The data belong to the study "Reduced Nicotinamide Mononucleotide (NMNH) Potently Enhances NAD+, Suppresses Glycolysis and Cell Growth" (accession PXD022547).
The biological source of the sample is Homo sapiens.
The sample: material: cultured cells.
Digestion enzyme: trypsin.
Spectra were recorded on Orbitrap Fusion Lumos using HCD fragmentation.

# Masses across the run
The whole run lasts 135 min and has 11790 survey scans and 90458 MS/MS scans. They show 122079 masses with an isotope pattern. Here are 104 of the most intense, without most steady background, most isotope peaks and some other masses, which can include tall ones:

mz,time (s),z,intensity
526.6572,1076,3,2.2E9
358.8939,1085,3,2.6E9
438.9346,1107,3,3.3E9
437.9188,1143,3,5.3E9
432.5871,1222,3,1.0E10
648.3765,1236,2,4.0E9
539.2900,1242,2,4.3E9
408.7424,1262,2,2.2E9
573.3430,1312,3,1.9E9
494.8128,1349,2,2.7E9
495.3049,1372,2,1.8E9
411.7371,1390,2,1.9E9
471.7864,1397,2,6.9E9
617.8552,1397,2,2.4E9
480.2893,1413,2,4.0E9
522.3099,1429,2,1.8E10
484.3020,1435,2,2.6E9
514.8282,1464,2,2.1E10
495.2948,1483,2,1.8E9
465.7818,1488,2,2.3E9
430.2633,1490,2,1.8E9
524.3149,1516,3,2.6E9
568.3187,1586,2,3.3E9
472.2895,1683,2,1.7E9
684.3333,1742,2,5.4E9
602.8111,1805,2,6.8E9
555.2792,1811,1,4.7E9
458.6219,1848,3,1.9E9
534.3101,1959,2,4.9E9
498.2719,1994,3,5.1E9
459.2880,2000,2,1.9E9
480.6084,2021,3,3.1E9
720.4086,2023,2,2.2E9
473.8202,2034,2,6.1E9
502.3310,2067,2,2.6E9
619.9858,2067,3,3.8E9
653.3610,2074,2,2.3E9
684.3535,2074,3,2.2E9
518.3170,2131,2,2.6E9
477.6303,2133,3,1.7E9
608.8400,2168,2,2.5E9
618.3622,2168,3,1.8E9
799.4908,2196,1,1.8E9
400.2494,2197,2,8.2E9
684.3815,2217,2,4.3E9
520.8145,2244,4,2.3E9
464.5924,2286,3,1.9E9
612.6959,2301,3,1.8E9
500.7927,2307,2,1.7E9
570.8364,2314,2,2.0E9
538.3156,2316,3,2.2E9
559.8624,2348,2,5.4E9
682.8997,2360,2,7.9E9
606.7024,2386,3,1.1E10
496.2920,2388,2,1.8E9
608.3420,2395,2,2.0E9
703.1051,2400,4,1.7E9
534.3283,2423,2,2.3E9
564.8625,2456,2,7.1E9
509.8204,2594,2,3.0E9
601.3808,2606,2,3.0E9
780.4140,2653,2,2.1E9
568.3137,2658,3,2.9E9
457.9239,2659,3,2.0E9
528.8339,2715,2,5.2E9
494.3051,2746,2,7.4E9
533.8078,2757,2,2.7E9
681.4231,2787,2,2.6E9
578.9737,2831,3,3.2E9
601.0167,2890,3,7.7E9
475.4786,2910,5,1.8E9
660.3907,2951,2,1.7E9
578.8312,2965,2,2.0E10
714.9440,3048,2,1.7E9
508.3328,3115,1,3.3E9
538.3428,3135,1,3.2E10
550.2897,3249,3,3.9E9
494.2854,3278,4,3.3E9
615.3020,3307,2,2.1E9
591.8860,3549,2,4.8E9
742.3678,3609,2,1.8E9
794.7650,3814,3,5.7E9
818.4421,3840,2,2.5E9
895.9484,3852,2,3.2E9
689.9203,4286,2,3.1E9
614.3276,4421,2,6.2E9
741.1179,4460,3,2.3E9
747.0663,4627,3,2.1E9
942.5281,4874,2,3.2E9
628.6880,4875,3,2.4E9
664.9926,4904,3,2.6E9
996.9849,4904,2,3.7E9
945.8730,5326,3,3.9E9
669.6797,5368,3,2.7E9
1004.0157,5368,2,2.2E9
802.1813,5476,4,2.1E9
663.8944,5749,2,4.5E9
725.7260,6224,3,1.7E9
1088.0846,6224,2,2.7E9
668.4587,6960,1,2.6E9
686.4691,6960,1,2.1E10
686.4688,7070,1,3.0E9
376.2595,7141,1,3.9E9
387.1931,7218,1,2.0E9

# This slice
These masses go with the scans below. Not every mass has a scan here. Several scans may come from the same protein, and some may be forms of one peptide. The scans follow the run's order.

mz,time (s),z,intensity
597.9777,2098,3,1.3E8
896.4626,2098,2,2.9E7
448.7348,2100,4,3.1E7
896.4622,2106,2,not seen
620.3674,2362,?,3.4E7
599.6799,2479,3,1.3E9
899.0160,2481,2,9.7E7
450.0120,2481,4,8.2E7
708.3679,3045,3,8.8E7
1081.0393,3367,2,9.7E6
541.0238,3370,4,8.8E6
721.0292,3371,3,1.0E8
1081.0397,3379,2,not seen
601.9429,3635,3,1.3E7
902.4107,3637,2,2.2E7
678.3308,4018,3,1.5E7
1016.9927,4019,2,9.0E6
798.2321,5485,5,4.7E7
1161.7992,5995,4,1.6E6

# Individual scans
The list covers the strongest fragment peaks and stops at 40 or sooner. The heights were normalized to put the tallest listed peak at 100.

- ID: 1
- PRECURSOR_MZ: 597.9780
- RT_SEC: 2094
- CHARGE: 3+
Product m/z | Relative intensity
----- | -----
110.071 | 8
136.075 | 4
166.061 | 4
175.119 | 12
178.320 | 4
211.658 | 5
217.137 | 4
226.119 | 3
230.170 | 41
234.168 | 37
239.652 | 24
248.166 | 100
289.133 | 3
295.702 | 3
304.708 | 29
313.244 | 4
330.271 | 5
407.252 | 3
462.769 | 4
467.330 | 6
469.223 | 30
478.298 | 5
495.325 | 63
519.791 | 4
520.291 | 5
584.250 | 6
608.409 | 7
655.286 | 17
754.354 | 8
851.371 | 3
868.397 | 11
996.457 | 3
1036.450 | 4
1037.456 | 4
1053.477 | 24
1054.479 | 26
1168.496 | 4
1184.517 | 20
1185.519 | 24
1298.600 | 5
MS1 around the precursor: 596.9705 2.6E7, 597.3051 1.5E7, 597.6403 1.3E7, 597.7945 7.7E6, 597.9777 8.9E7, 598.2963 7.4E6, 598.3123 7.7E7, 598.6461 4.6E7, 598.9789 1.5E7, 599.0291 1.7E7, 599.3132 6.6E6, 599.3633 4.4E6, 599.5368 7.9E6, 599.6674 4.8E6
Ions assigned: y1 at 175.119 | y3 at 469.223 | y4 at 584.250 | y5 at 655.286 | y6 at 754.354 | y7 at 868.397 | y8 at 996.457 | y9 at 1053.477 | y10 at 1184.517 | b2 at 495.325 | b2^2+ at 248.166 | b3 at 608.409 | b3^2+ at 304.708 | b6^2+ at 462.769 | b7^2+ at 519.791 | y2-17 at 289.133 | y7-17 at 851.371 | y9-17 at 1036.450 | b2-17 at 478.298 | b2-17^2+ at 239.652 | b3-18^2+ at 295.702 | a1 at 330.271 | a2 at 467.330 | Imm-H at 110.071 | Imm-Y at 136.075 | whole tag at 230.170 | y9-17 isotope at 1037.456 | y9 isotope at 1054.479 | y10 isotope at 1185.519
Assignment: K[TMT6plex]HIMGQNVADYMR
How sure: about even, 60%
Other possibilities: [TMT6plex]-KHIMGQNVADYMR (less likely, 35%)
From: Large ribosomal subunit protein uL18 (RPL5, P46777)

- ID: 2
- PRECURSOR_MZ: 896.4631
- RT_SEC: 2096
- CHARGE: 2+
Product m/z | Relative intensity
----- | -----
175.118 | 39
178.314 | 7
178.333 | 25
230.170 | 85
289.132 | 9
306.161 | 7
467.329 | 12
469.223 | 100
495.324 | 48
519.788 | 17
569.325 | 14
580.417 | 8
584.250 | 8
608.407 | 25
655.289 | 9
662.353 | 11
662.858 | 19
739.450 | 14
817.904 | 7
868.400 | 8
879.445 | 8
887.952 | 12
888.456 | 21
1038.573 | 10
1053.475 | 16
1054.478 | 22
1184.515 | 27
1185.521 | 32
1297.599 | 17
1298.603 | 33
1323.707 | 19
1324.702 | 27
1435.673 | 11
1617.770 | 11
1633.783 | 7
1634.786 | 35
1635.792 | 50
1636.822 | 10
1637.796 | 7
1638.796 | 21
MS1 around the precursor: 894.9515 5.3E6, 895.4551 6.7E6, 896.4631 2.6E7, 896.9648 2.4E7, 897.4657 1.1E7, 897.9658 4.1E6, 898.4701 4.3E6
Ions assigned: y1 at 175.118 | y2 at 306.161 | y3 at 469.223 | y4 at 584.250 | y5 at 655.289 | y7 at 868.400 | y9 at 1053.475 | y10 at 1184.515 | y11 at 1297.599 | b2 at 495.324 | b3 at 608.407 | b4 at 739.450 | b7 at 1038.573 | b7^2+ at 519.788 | b8^2+ at 569.325 | b10 at 1323.707 | b10^2+ at 662.353 | y2-17 at 289.132 | a2 at 467.329 | a3 at 580.417 | precursor-17^2+ at 887.952 | whole tag at 230.170 | precursor-17^2+ isotope at 888.456 | y10 isotope at 1185.521 | b10 isotope at 1324.702
Assignment: K[TMT6plex]HIMGQNVADYMR
How sure: highly likely, 85%
Other possibilities: [TMT6plex]-KHIMGQNVADYMR (less likely, 10%)
From: Large ribosomal subunit protein uL18 (RPL5, P46777)

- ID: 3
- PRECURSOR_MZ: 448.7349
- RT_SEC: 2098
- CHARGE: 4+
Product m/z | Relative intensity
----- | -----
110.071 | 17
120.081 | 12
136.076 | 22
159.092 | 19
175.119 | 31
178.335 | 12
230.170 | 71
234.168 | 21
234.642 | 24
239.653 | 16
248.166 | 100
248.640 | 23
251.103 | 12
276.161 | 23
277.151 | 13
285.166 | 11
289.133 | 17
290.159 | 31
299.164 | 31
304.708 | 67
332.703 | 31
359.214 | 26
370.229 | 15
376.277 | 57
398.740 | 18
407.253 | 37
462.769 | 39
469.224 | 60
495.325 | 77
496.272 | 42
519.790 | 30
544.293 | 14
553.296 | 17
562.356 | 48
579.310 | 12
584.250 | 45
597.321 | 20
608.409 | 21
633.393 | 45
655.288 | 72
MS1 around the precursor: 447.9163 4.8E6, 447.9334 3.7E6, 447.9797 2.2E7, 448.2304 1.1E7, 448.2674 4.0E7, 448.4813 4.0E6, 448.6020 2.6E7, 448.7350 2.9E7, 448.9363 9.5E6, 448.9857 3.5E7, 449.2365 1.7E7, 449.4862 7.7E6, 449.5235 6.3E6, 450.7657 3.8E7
The same neutral mass as scan 2, at another charge and at about the same time. Shared peaks include that scan's b2, b3, b7^2+, y1, y3, y4 and y5.
Ions assigned: y1 at 175.119 | y3 at 469.224 | y4 at 584.250 | y5 at 655.288 | b2 at 495.325 | b2^2+ at 248.166 | b3 at 608.409 | b3^2+ at 304.708 | b4^2+ at 370.229 | b5^2+ at 398.740 | b6^2+ at 462.769 | b7^2+ at 519.790 | y2-17 at 289.133 | b2-17^2+ at 239.653 | Imm-H at 110.071 | Imm-Y at 136.076 | whole tag at 230.170
Assignment: K[TMT6plex]HIMGQNVADYMR
How sure: highly likely, 95%
From: Large ribosomal subunit protein uL18 (RPL5, P46777)

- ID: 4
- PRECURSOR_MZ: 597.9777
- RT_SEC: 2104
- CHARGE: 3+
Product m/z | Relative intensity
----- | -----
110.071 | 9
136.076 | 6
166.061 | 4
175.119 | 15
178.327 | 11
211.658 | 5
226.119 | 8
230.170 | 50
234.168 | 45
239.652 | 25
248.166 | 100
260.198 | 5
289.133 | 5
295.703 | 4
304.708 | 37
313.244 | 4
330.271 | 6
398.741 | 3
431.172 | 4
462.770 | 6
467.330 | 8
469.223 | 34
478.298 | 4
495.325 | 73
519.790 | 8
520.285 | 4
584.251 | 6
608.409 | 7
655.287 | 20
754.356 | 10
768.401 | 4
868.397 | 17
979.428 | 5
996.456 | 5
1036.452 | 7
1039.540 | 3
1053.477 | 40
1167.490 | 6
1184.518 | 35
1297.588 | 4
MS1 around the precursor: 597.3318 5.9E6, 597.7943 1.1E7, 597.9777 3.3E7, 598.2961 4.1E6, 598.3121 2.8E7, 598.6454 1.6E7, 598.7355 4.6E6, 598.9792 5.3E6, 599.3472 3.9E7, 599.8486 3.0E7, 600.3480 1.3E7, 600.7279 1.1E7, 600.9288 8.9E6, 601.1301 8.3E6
Same neutral mass as scan 2, in a different charge state and at about the same time. A modification may sit on another residue here, which would move the fragments between the two sites. The peaks in common include scan 2's b7^2+, y1, y3, y4, y5, y7, y9 and y10.
Ions assigned: y1 at 175.119 | y3 at 469.223 | y4 at 584.251 | y5 at 655.287 | y6 at 754.356 | y7 at 868.397 | y8 at 996.456 | y9 at 1053.477 | y10 at 1184.518 | b2 at 495.325 | b2^2+ at 248.166 | b3 at 608.409 | b3^2+ at 304.708 | b5^2+ at 398.741 | b6^2+ at 462.770 | b7^2+ at 519.790 | y2-17 at 289.133 | y8-17 at 979.428 | y9-17 at 1036.452 | y10-17 at 1167.490 | b2-17 at 478.298 | b2-17^2+ at 239.652 | b3-18^2+ at 295.703 | a1 at 330.271 | a2 at 467.330 | internal MGQN at 431.172 | Imm-H at 110.071 | Imm-Y at 136.076 | whole tag at 230.170
Assignment: [TMT6plex]-KHIMGQNVADYMR
How sure: highly likely, 90%
Other possibilities: K[TMT6plex]HIMGQNVADYMR (less likely, 10%)
From: Large ribosomal subunit protein uL18 (RPL5, P46777)

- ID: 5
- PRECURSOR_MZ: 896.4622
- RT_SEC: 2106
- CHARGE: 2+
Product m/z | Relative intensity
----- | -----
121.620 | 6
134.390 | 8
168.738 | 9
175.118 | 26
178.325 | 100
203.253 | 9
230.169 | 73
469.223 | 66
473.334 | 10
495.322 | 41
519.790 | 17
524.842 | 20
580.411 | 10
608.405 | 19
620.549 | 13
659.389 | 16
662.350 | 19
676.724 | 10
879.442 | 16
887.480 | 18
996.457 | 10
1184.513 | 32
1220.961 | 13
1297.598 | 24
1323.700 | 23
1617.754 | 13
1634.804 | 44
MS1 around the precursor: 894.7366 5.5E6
Same neutral mass as scan 3, at another charge and at about the same time. The peaks in common include scan 3's b2, b3, b7^2+, y1 and y3.
Ions assigned: y1 at 175.118 | y3 at 469.223 | y8 at 996.457 | y10 at 1184.513 | y11 at 1297.598 | b2 at 495.322 | b3 at 608.405 | b7^2+ at 519.790 | b10 at 1323.700 | b10^2+ at 662.350 | a3 at 580.411 | whole tag at 230.169
Assignment: K[TMT6plex]HIMGQNVADYMR
How sure: more likely than not, 65%
Other possibilities: [TMT6plex]-KHIMGQNVADYMR (less likely, 30%)
From: Large ribosomal subunit protein uL18 (RPL5, P46777)

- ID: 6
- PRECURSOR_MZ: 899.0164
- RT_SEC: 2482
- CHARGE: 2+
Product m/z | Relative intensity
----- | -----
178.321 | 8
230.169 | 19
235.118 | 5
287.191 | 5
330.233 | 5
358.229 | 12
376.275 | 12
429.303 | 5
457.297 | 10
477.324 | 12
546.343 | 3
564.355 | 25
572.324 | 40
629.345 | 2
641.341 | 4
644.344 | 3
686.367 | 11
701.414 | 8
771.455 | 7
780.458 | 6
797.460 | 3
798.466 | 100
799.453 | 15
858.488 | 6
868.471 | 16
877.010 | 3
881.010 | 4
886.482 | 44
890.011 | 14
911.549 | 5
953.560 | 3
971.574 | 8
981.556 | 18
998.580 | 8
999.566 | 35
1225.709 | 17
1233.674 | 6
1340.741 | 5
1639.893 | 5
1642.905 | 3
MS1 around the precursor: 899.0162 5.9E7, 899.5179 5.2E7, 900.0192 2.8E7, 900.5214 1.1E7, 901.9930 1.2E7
Ions assigned: y1 at 376.275 | y2 at 477.324 | y3 at 564.355 | y4 at 701.414 | y5 at 798.466 | y6 at 911.549 | y7 at 998.580 | y10 at 1225.709 | y11 at 1340.741 | b1 at 287.191 | b2 at 358.229 | b3 at 457.297 | b4 at 572.324 | b5 at 629.345 | b6 at 686.367 | b7 at 799.453 | b8 at 886.482 | b9 at 999.566 | b11 at 1233.674 | y3-18 at 546.343 | y5-18 at 780.458 | b8-18 at 868.471 | b9-18 at 981.556 | a2 at 330.233 | a3 at 429.303 | a7 at 771.455 | a8 at 858.488 | a9 at 971.574 | precursor-18^2+ at 890.011 | internal PH at 235.118 | whole tag at 230.169
Assignment: [TMT6plex]-GAVDGGLSIPHSTK[TMT6plex]
How sure: almost certain, 99%
From: Large ribosomal subunit protein uL18 (RPL5, P46777)

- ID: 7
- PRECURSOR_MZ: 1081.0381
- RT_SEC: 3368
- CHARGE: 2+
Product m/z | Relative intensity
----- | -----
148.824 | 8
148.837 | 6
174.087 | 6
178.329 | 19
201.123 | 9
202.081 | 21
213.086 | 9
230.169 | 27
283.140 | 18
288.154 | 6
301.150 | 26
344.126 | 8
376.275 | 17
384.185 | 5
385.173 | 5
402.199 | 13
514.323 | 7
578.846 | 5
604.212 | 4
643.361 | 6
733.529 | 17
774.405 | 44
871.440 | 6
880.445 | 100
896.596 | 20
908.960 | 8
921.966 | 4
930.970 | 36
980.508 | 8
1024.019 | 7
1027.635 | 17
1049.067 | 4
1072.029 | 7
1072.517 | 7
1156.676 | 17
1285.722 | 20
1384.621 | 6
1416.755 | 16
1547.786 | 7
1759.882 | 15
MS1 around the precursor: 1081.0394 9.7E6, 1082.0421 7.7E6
Ions assigned: y1 at 376.275 | y2 at 733.529 | y3 at 896.596 | y4 at 1027.635 | y5 at 1156.676 | y6 at 1285.722 | y7 at 1416.755 | y8^2+ at 774.405 | y10 at 1759.882 | y10^2+ at 880.445 | y11^2+ at 930.970 | y12^2+ at 980.508 | y13^2+ at 1024.019 | b2 at 202.081 | b3 at 301.150 | b4 at 402.199 | y10-18^2+ at 871.440 | y11-18^2+ at 921.966 | b3-18 at 283.140 | b4-18 at 384.185 | b4-17 at 385.173 | a2 at 174.087 | precursor-18^2+ at 1072.029 | precursor-17^2+ at 1072.517 | internal VT at 201.123 | internal PD at 213.086 | internal SVT at 288.154 | internal PDM at 344.126 | internal PDMME at 604.212 | whole tag at 230.169
Assignment: NSVTPDMMEEMYK[TMT6plex]K[TMT6plex]
How sure: almost certain, 99%
From: Large ribosomal subunit protein uL18 (RPL5, P46777)

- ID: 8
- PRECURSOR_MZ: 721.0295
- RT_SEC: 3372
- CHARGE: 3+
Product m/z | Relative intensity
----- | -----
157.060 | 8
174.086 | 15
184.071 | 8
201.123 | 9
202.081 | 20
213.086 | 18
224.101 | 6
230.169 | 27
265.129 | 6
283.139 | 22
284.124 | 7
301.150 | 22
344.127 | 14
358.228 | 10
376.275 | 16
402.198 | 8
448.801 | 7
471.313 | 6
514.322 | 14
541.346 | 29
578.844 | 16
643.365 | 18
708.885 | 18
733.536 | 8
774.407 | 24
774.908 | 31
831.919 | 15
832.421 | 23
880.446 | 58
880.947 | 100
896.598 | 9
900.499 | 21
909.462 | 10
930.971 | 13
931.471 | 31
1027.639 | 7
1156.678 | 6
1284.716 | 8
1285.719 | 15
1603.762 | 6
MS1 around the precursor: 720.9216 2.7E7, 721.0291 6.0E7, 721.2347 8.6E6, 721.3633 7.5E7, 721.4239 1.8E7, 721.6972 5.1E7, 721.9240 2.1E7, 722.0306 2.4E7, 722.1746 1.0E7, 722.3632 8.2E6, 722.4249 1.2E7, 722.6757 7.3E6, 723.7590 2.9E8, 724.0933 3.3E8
Same neutral mass as scan 7, at another charge and at about the same time. Shared peaks include scan 7's y2, y3, y4, y5, y6, y8^2+, y10^2+ and y11^2+.
Ions assigned: y1 at 376.275 | y2 at 733.536 | y3 at 896.598 | y3^2+ at 448.801 | y4 at 1027.639 | y4^2+ at 514.322 | y5 at 1156.678 | y5^2+ at 578.844 | y6 at 1285.719 | y6^2+ at 643.365 | y7^2+ at 708.885 | y8^2+ at 774.407 | y9^2+ at 831.919 | y10^2+ at 880.446 | y11^2+ at 930.971 | b2 at 202.081 | b3 at 301.150 | b4 at 402.198 | b2-18 at 184.071 | b3-18 at 283.139 | b3-17 at 284.124 | a2 at 174.086 | internal VT at 201.123 | internal PD at 213.086 | internal PDM at 344.127 | whole tag at 230.169 | y8^2+ isotope at 774.908 | y9^2+ isotope at 832.421 | y10^2+ isotope at 880.947
Assignment: NSVTPDMMEEMYK[TMT6plex]K[TMT6plex]
How sure: almost certain, 99%
From: Large ribosomal subunit protein uL18 (RPL5, P46777)

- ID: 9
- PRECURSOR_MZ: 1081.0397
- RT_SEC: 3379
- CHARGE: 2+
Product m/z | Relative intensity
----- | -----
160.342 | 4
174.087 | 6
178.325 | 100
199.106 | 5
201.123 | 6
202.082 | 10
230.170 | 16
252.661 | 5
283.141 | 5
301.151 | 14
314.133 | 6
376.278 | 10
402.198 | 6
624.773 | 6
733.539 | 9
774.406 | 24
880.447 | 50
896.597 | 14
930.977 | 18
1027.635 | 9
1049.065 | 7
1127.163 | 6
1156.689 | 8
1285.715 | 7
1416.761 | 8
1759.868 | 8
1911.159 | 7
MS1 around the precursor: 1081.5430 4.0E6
The same neutral mass as scan 8, in a different charge state and at about the same time. Recurring here: scan 8's y2, y3, y4, y5, y6, y8^2+, y10^2+ and y11^2+.
Ions assigned: y1 at 376.278 | y2 at 733.539 | y3 at 896.597 | y4 at 1027.635 | y5 at 1156.689 | y6 at 1285.715 | y7 at 1416.761 | y8^2+ at 774.406 | y10 at 1759.868 | y10^2+ at 880.447 | y11^2+ at 930.977 | b2 at 202.082 | b3 at 301.151 | b4 at 402.198 | b3-18 at 283.141 | a2 at 174.087 | internal TP at 199.106 | internal VT at 201.123 | internal TPD at 314.133 | whole tag at 230.170
Assignment: NSVTPDMMEEMYK[TMT6plex]K[TMT6plex]
How sure: almost certain, 99%
From: Large ribosomal subunit protein uL18 (RPL5, P46777)

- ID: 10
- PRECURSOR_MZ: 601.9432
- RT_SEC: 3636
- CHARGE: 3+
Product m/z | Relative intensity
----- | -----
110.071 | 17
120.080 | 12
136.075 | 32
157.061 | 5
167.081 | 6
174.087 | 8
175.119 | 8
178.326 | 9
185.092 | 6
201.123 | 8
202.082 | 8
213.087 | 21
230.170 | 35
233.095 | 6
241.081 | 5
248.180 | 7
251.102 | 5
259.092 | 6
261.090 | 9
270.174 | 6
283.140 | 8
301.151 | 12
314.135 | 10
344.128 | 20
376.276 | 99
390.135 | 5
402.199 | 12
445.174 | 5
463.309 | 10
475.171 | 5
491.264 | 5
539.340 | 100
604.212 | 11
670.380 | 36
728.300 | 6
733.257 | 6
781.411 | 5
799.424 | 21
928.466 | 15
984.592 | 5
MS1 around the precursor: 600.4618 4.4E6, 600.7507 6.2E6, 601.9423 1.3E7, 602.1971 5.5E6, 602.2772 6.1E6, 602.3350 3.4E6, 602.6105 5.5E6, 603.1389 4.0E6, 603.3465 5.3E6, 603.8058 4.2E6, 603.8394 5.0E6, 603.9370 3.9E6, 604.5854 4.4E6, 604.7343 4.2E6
Compared with scan 7, this peptide measures about 357.25 Da lighter. Recurring here: that scan's b2, b3, b4 and y1. Shifted by that mass: scan 7's y3 to 539.340 (y2 here), y4 to 670.380 (y3 here), y5 to 799.424 (y4 here), y6 to 928.466 (y5 here).
Ions assigned: y1 at 376.276 | y2 at 539.340 | y2^2+ at 270.174 | y3 at 670.380 | y4 at 799.424 | y5 at 928.466 | b2 at 202.082 | b3 at 301.151 | b4 at 402.199 | y4-18 at 781.411 | b3-18 at 283.140 | b7-17 at 728.300 | a2 at 174.087 | internal PD-28 at 185.092 | internal VT at 201.123 | internal PD at 213.087 | internal ME-28 at 233.095 | internal EE-18 at 241.081 | internal EE at 259.092 | internal ME at 261.090 | internal TPD at 314.135 | internal PDM at 344.128 | internal MEE at 390.135 | internal TPDM at 445.174 | internal PDMM at 475.171 | internal PDMME at 604.212 | internal PDMMEE at 733.257 | Imm-Y at 136.075 | whole tag at 230.170
Assignment: NSVTPDMMEEMYK[TMT6plex]
How sure: almost certain, 99%
From: Large ribosomal subunit protein uL18 (RPL5, P46777)

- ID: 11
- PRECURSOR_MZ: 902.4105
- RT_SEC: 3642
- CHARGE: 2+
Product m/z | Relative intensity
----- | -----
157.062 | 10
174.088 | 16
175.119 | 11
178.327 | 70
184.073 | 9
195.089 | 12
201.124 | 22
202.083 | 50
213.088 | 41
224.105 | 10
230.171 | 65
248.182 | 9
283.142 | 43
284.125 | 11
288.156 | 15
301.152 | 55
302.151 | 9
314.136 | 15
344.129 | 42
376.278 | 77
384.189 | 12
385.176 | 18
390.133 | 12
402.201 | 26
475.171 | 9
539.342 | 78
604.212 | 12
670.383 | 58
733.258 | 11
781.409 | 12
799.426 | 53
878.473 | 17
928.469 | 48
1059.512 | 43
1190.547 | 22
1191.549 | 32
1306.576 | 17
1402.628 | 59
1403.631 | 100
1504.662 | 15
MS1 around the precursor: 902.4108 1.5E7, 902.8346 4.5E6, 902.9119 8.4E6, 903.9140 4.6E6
Same neutral mass as scan 10, at another charge and at about the same time. The peaks in common include scan 10's b2, b3, b4, y1, y2, y3, y4 and y5.
Ions assigned: y1 at 376.278 | y2 at 539.342 | y3 at 670.383 | y4 at 799.426 | y5 at 928.469 | y6 at 1059.512 | y7 at 1190.547 | y9 at 1402.628 | b2 at 202.083 | b3 at 301.152 | b4 at 402.201 | y4-18 at 781.409 | b2-18 at 184.073 | b3-18 at 283.142 | b3-17 at 284.125 | b4-18 at 384.189 | b4-17 at 385.176 | a2 at 174.088 | internal VT at 201.124 | internal PD at 213.088 | internal SVT at 288.156 | internal TPD at 314.136 | internal PDM at 344.129 | internal MEE at 390.133 | internal PDMM at 475.171 | internal PDMME at 604.212 | internal PDMMEE at 733.258 | whole tag at 230.171 | y7 isotope at 1191.549 | y9 isotope at 1403.631
Assignment: NSVTPDMMEEMYK[TMT6plex]
How sure: almost certain, 99%
From: Large ribosomal subunit protein uL18 (RPL5, P46777)

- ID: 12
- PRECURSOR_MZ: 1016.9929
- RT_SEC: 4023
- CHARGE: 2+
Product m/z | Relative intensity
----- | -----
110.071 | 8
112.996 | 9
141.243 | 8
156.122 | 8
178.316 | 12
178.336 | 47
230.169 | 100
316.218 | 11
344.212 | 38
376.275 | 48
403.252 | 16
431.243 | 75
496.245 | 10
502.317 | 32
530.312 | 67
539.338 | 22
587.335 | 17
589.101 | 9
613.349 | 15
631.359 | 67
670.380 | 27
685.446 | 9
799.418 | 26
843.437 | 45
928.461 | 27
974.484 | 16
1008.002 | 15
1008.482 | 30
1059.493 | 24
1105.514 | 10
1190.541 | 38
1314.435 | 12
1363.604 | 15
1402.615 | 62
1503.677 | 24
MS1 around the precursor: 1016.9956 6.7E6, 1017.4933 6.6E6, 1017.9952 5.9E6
Compared with scan 10, this peptide measures about 229.16 Da heavier. The peaks in common include that scan's y1, y2, y3, y4 and y5. Shifted by that mass: scan 10's b2 to 431.243, b3 to 530.312, b4 to 631.359.
Ions assigned: y1 at 376.275 | y2 at 539.338 | y3 at 670.380 | y4 at 799.418 | y5 at 928.461 | y6 at 1059.493 | y7 at 1190.541 | y9 at 1402.615 | y10 at 1503.677 | b1 at 344.212 | b2 at 431.243 | b3 at 530.312 | b4 at 631.359 | b6 at 843.437 | b7 at 974.484 | b8 at 1105.514 | b10 at 1363.604 | b4-18 at 613.349 | a1 at 316.218 | a2 at 403.252 | a3 at 502.317 | precursor-17^2+ at 1008.482 | whole tag at 230.169
Assignment: [TMT6plex]-NSVTPDMMEEMYK[TMT6plex]
How sure: almost certain, 99%
From: Large ribosomal subunit protein uL18 (RPL5, P46777)

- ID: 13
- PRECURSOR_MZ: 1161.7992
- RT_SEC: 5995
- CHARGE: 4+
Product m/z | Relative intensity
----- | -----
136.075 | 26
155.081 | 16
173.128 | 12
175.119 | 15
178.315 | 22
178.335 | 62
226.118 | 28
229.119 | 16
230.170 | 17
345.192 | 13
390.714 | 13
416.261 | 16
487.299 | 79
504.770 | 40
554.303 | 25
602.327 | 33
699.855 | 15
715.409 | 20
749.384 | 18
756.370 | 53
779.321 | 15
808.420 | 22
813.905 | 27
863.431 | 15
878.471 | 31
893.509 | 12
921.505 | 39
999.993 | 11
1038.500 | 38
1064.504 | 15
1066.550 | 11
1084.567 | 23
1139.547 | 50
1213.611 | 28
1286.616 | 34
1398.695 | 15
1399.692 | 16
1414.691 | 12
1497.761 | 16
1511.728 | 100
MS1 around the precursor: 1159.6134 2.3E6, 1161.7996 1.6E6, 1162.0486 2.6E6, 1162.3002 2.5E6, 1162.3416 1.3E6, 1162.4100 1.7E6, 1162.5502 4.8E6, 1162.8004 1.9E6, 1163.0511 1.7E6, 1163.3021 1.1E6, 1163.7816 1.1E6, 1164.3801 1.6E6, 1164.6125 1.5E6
Ions assigned: y1 at 175.119 | y4 at 416.261 | y5 at 487.299 | y6 at 602.327 | y7 at 715.409 | y8 at 878.471 | y9 at 1038.500 | y10 at 1139.547 | y11 at 1286.616 | y13 at 1414.691 | y14 at 1511.728 | y14^2+ at 756.370 | b5 at 808.420 | b6 at 921.505 | b7 at 1084.567 | b8 at 1213.611 | b10 at 1398.695 | b10^2+ at 699.855 | b11 at 1497.761 | b11^2+ at 749.384 | b12^2+ at 813.905 | b13^2+ at 863.431 | b16^2+ at 999.993 | b17^2+ at 1064.504 | b7-18 at 1066.550 | a6 at 893.509 | internal PG at 155.081 | internal QP at 226.118 | internal VE at 229.119 | Imm-Y at 136.075 | whole tag at 230.170 | b10 isotope at 1399.692
Assignment: FGMDK[TMT6plex]IYEGQVEVTGDEYNVESIDGQPGAFTC[Carbamidomethyl]YLDAGLAR
How sure: almost certain, 99%
From: Large ribosomal subunit protein uL18 (RPL5, P46777)

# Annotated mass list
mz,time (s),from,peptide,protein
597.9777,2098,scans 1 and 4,[TMT6plex]-KHIMGQNVADYMR (site uncertain),RPL5
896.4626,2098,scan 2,K[TMT6plex]HIMGQNVADYMR (site uncertain),RPL5
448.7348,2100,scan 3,K[TMT6plex]HIMGQNVADYMR,RPL5
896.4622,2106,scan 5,K[TMT6plex]HIMGQNVADYMR (site uncertain),RPL5
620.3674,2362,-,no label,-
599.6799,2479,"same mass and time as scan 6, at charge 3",[TMT6plex]-GAVDGGLSIPHSTK[TMT6plex],RPL5
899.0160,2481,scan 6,[TMT6plex]-GAVDGGLSIPHSTK[TMT6plex],RPL5
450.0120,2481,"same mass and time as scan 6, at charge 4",[TMT6plex]-GAVDGGLSIPHSTK[TMT6plex],RPL5
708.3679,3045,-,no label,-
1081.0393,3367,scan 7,NSVTPDMMEEMYK[TMT6plex]K[TMT6plex],RPL5
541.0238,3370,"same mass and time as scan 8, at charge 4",NSVTPDMMEEMYK[TMT6plex]K[TMT6plex],RPL5
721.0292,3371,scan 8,NSVTPDMMEEMYK[TMT6plex]K[TMT6plex],RPL5
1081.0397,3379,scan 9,NSVTPDMMEEMYK[TMT6plex]K[TMT6plex],RPL5
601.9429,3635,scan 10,NSVTPDMMEEMYK[TMT6plex],RPL5
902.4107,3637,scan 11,NSVTPDMMEEMYK[TMT6plex],RPL5
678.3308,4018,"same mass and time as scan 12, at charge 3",[TMT6plex]-NSVTPDMMEEMYK[TMT6plex],RPL5
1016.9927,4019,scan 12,[TMT6plex]-NSVTPDMMEEMYK[TMT6plex],RPL5
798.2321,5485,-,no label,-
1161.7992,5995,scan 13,FGMDK[TMT6plex]IYEGQVEVTGDEYNVESIDGQPGAFTC[Carbamidomethyl]YLDAGLAR,RPL5

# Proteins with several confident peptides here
- Scans 1, 2, 3, 4, 5, 6, 7, 8, 9, 10, 11, 12 and 13: 5 peptides of Large ribosomal subunit protein uL18 (RPL5, P46777). These scans cover residues 113-152, 165-178, 197-209 and 229-242 of its 297 residues.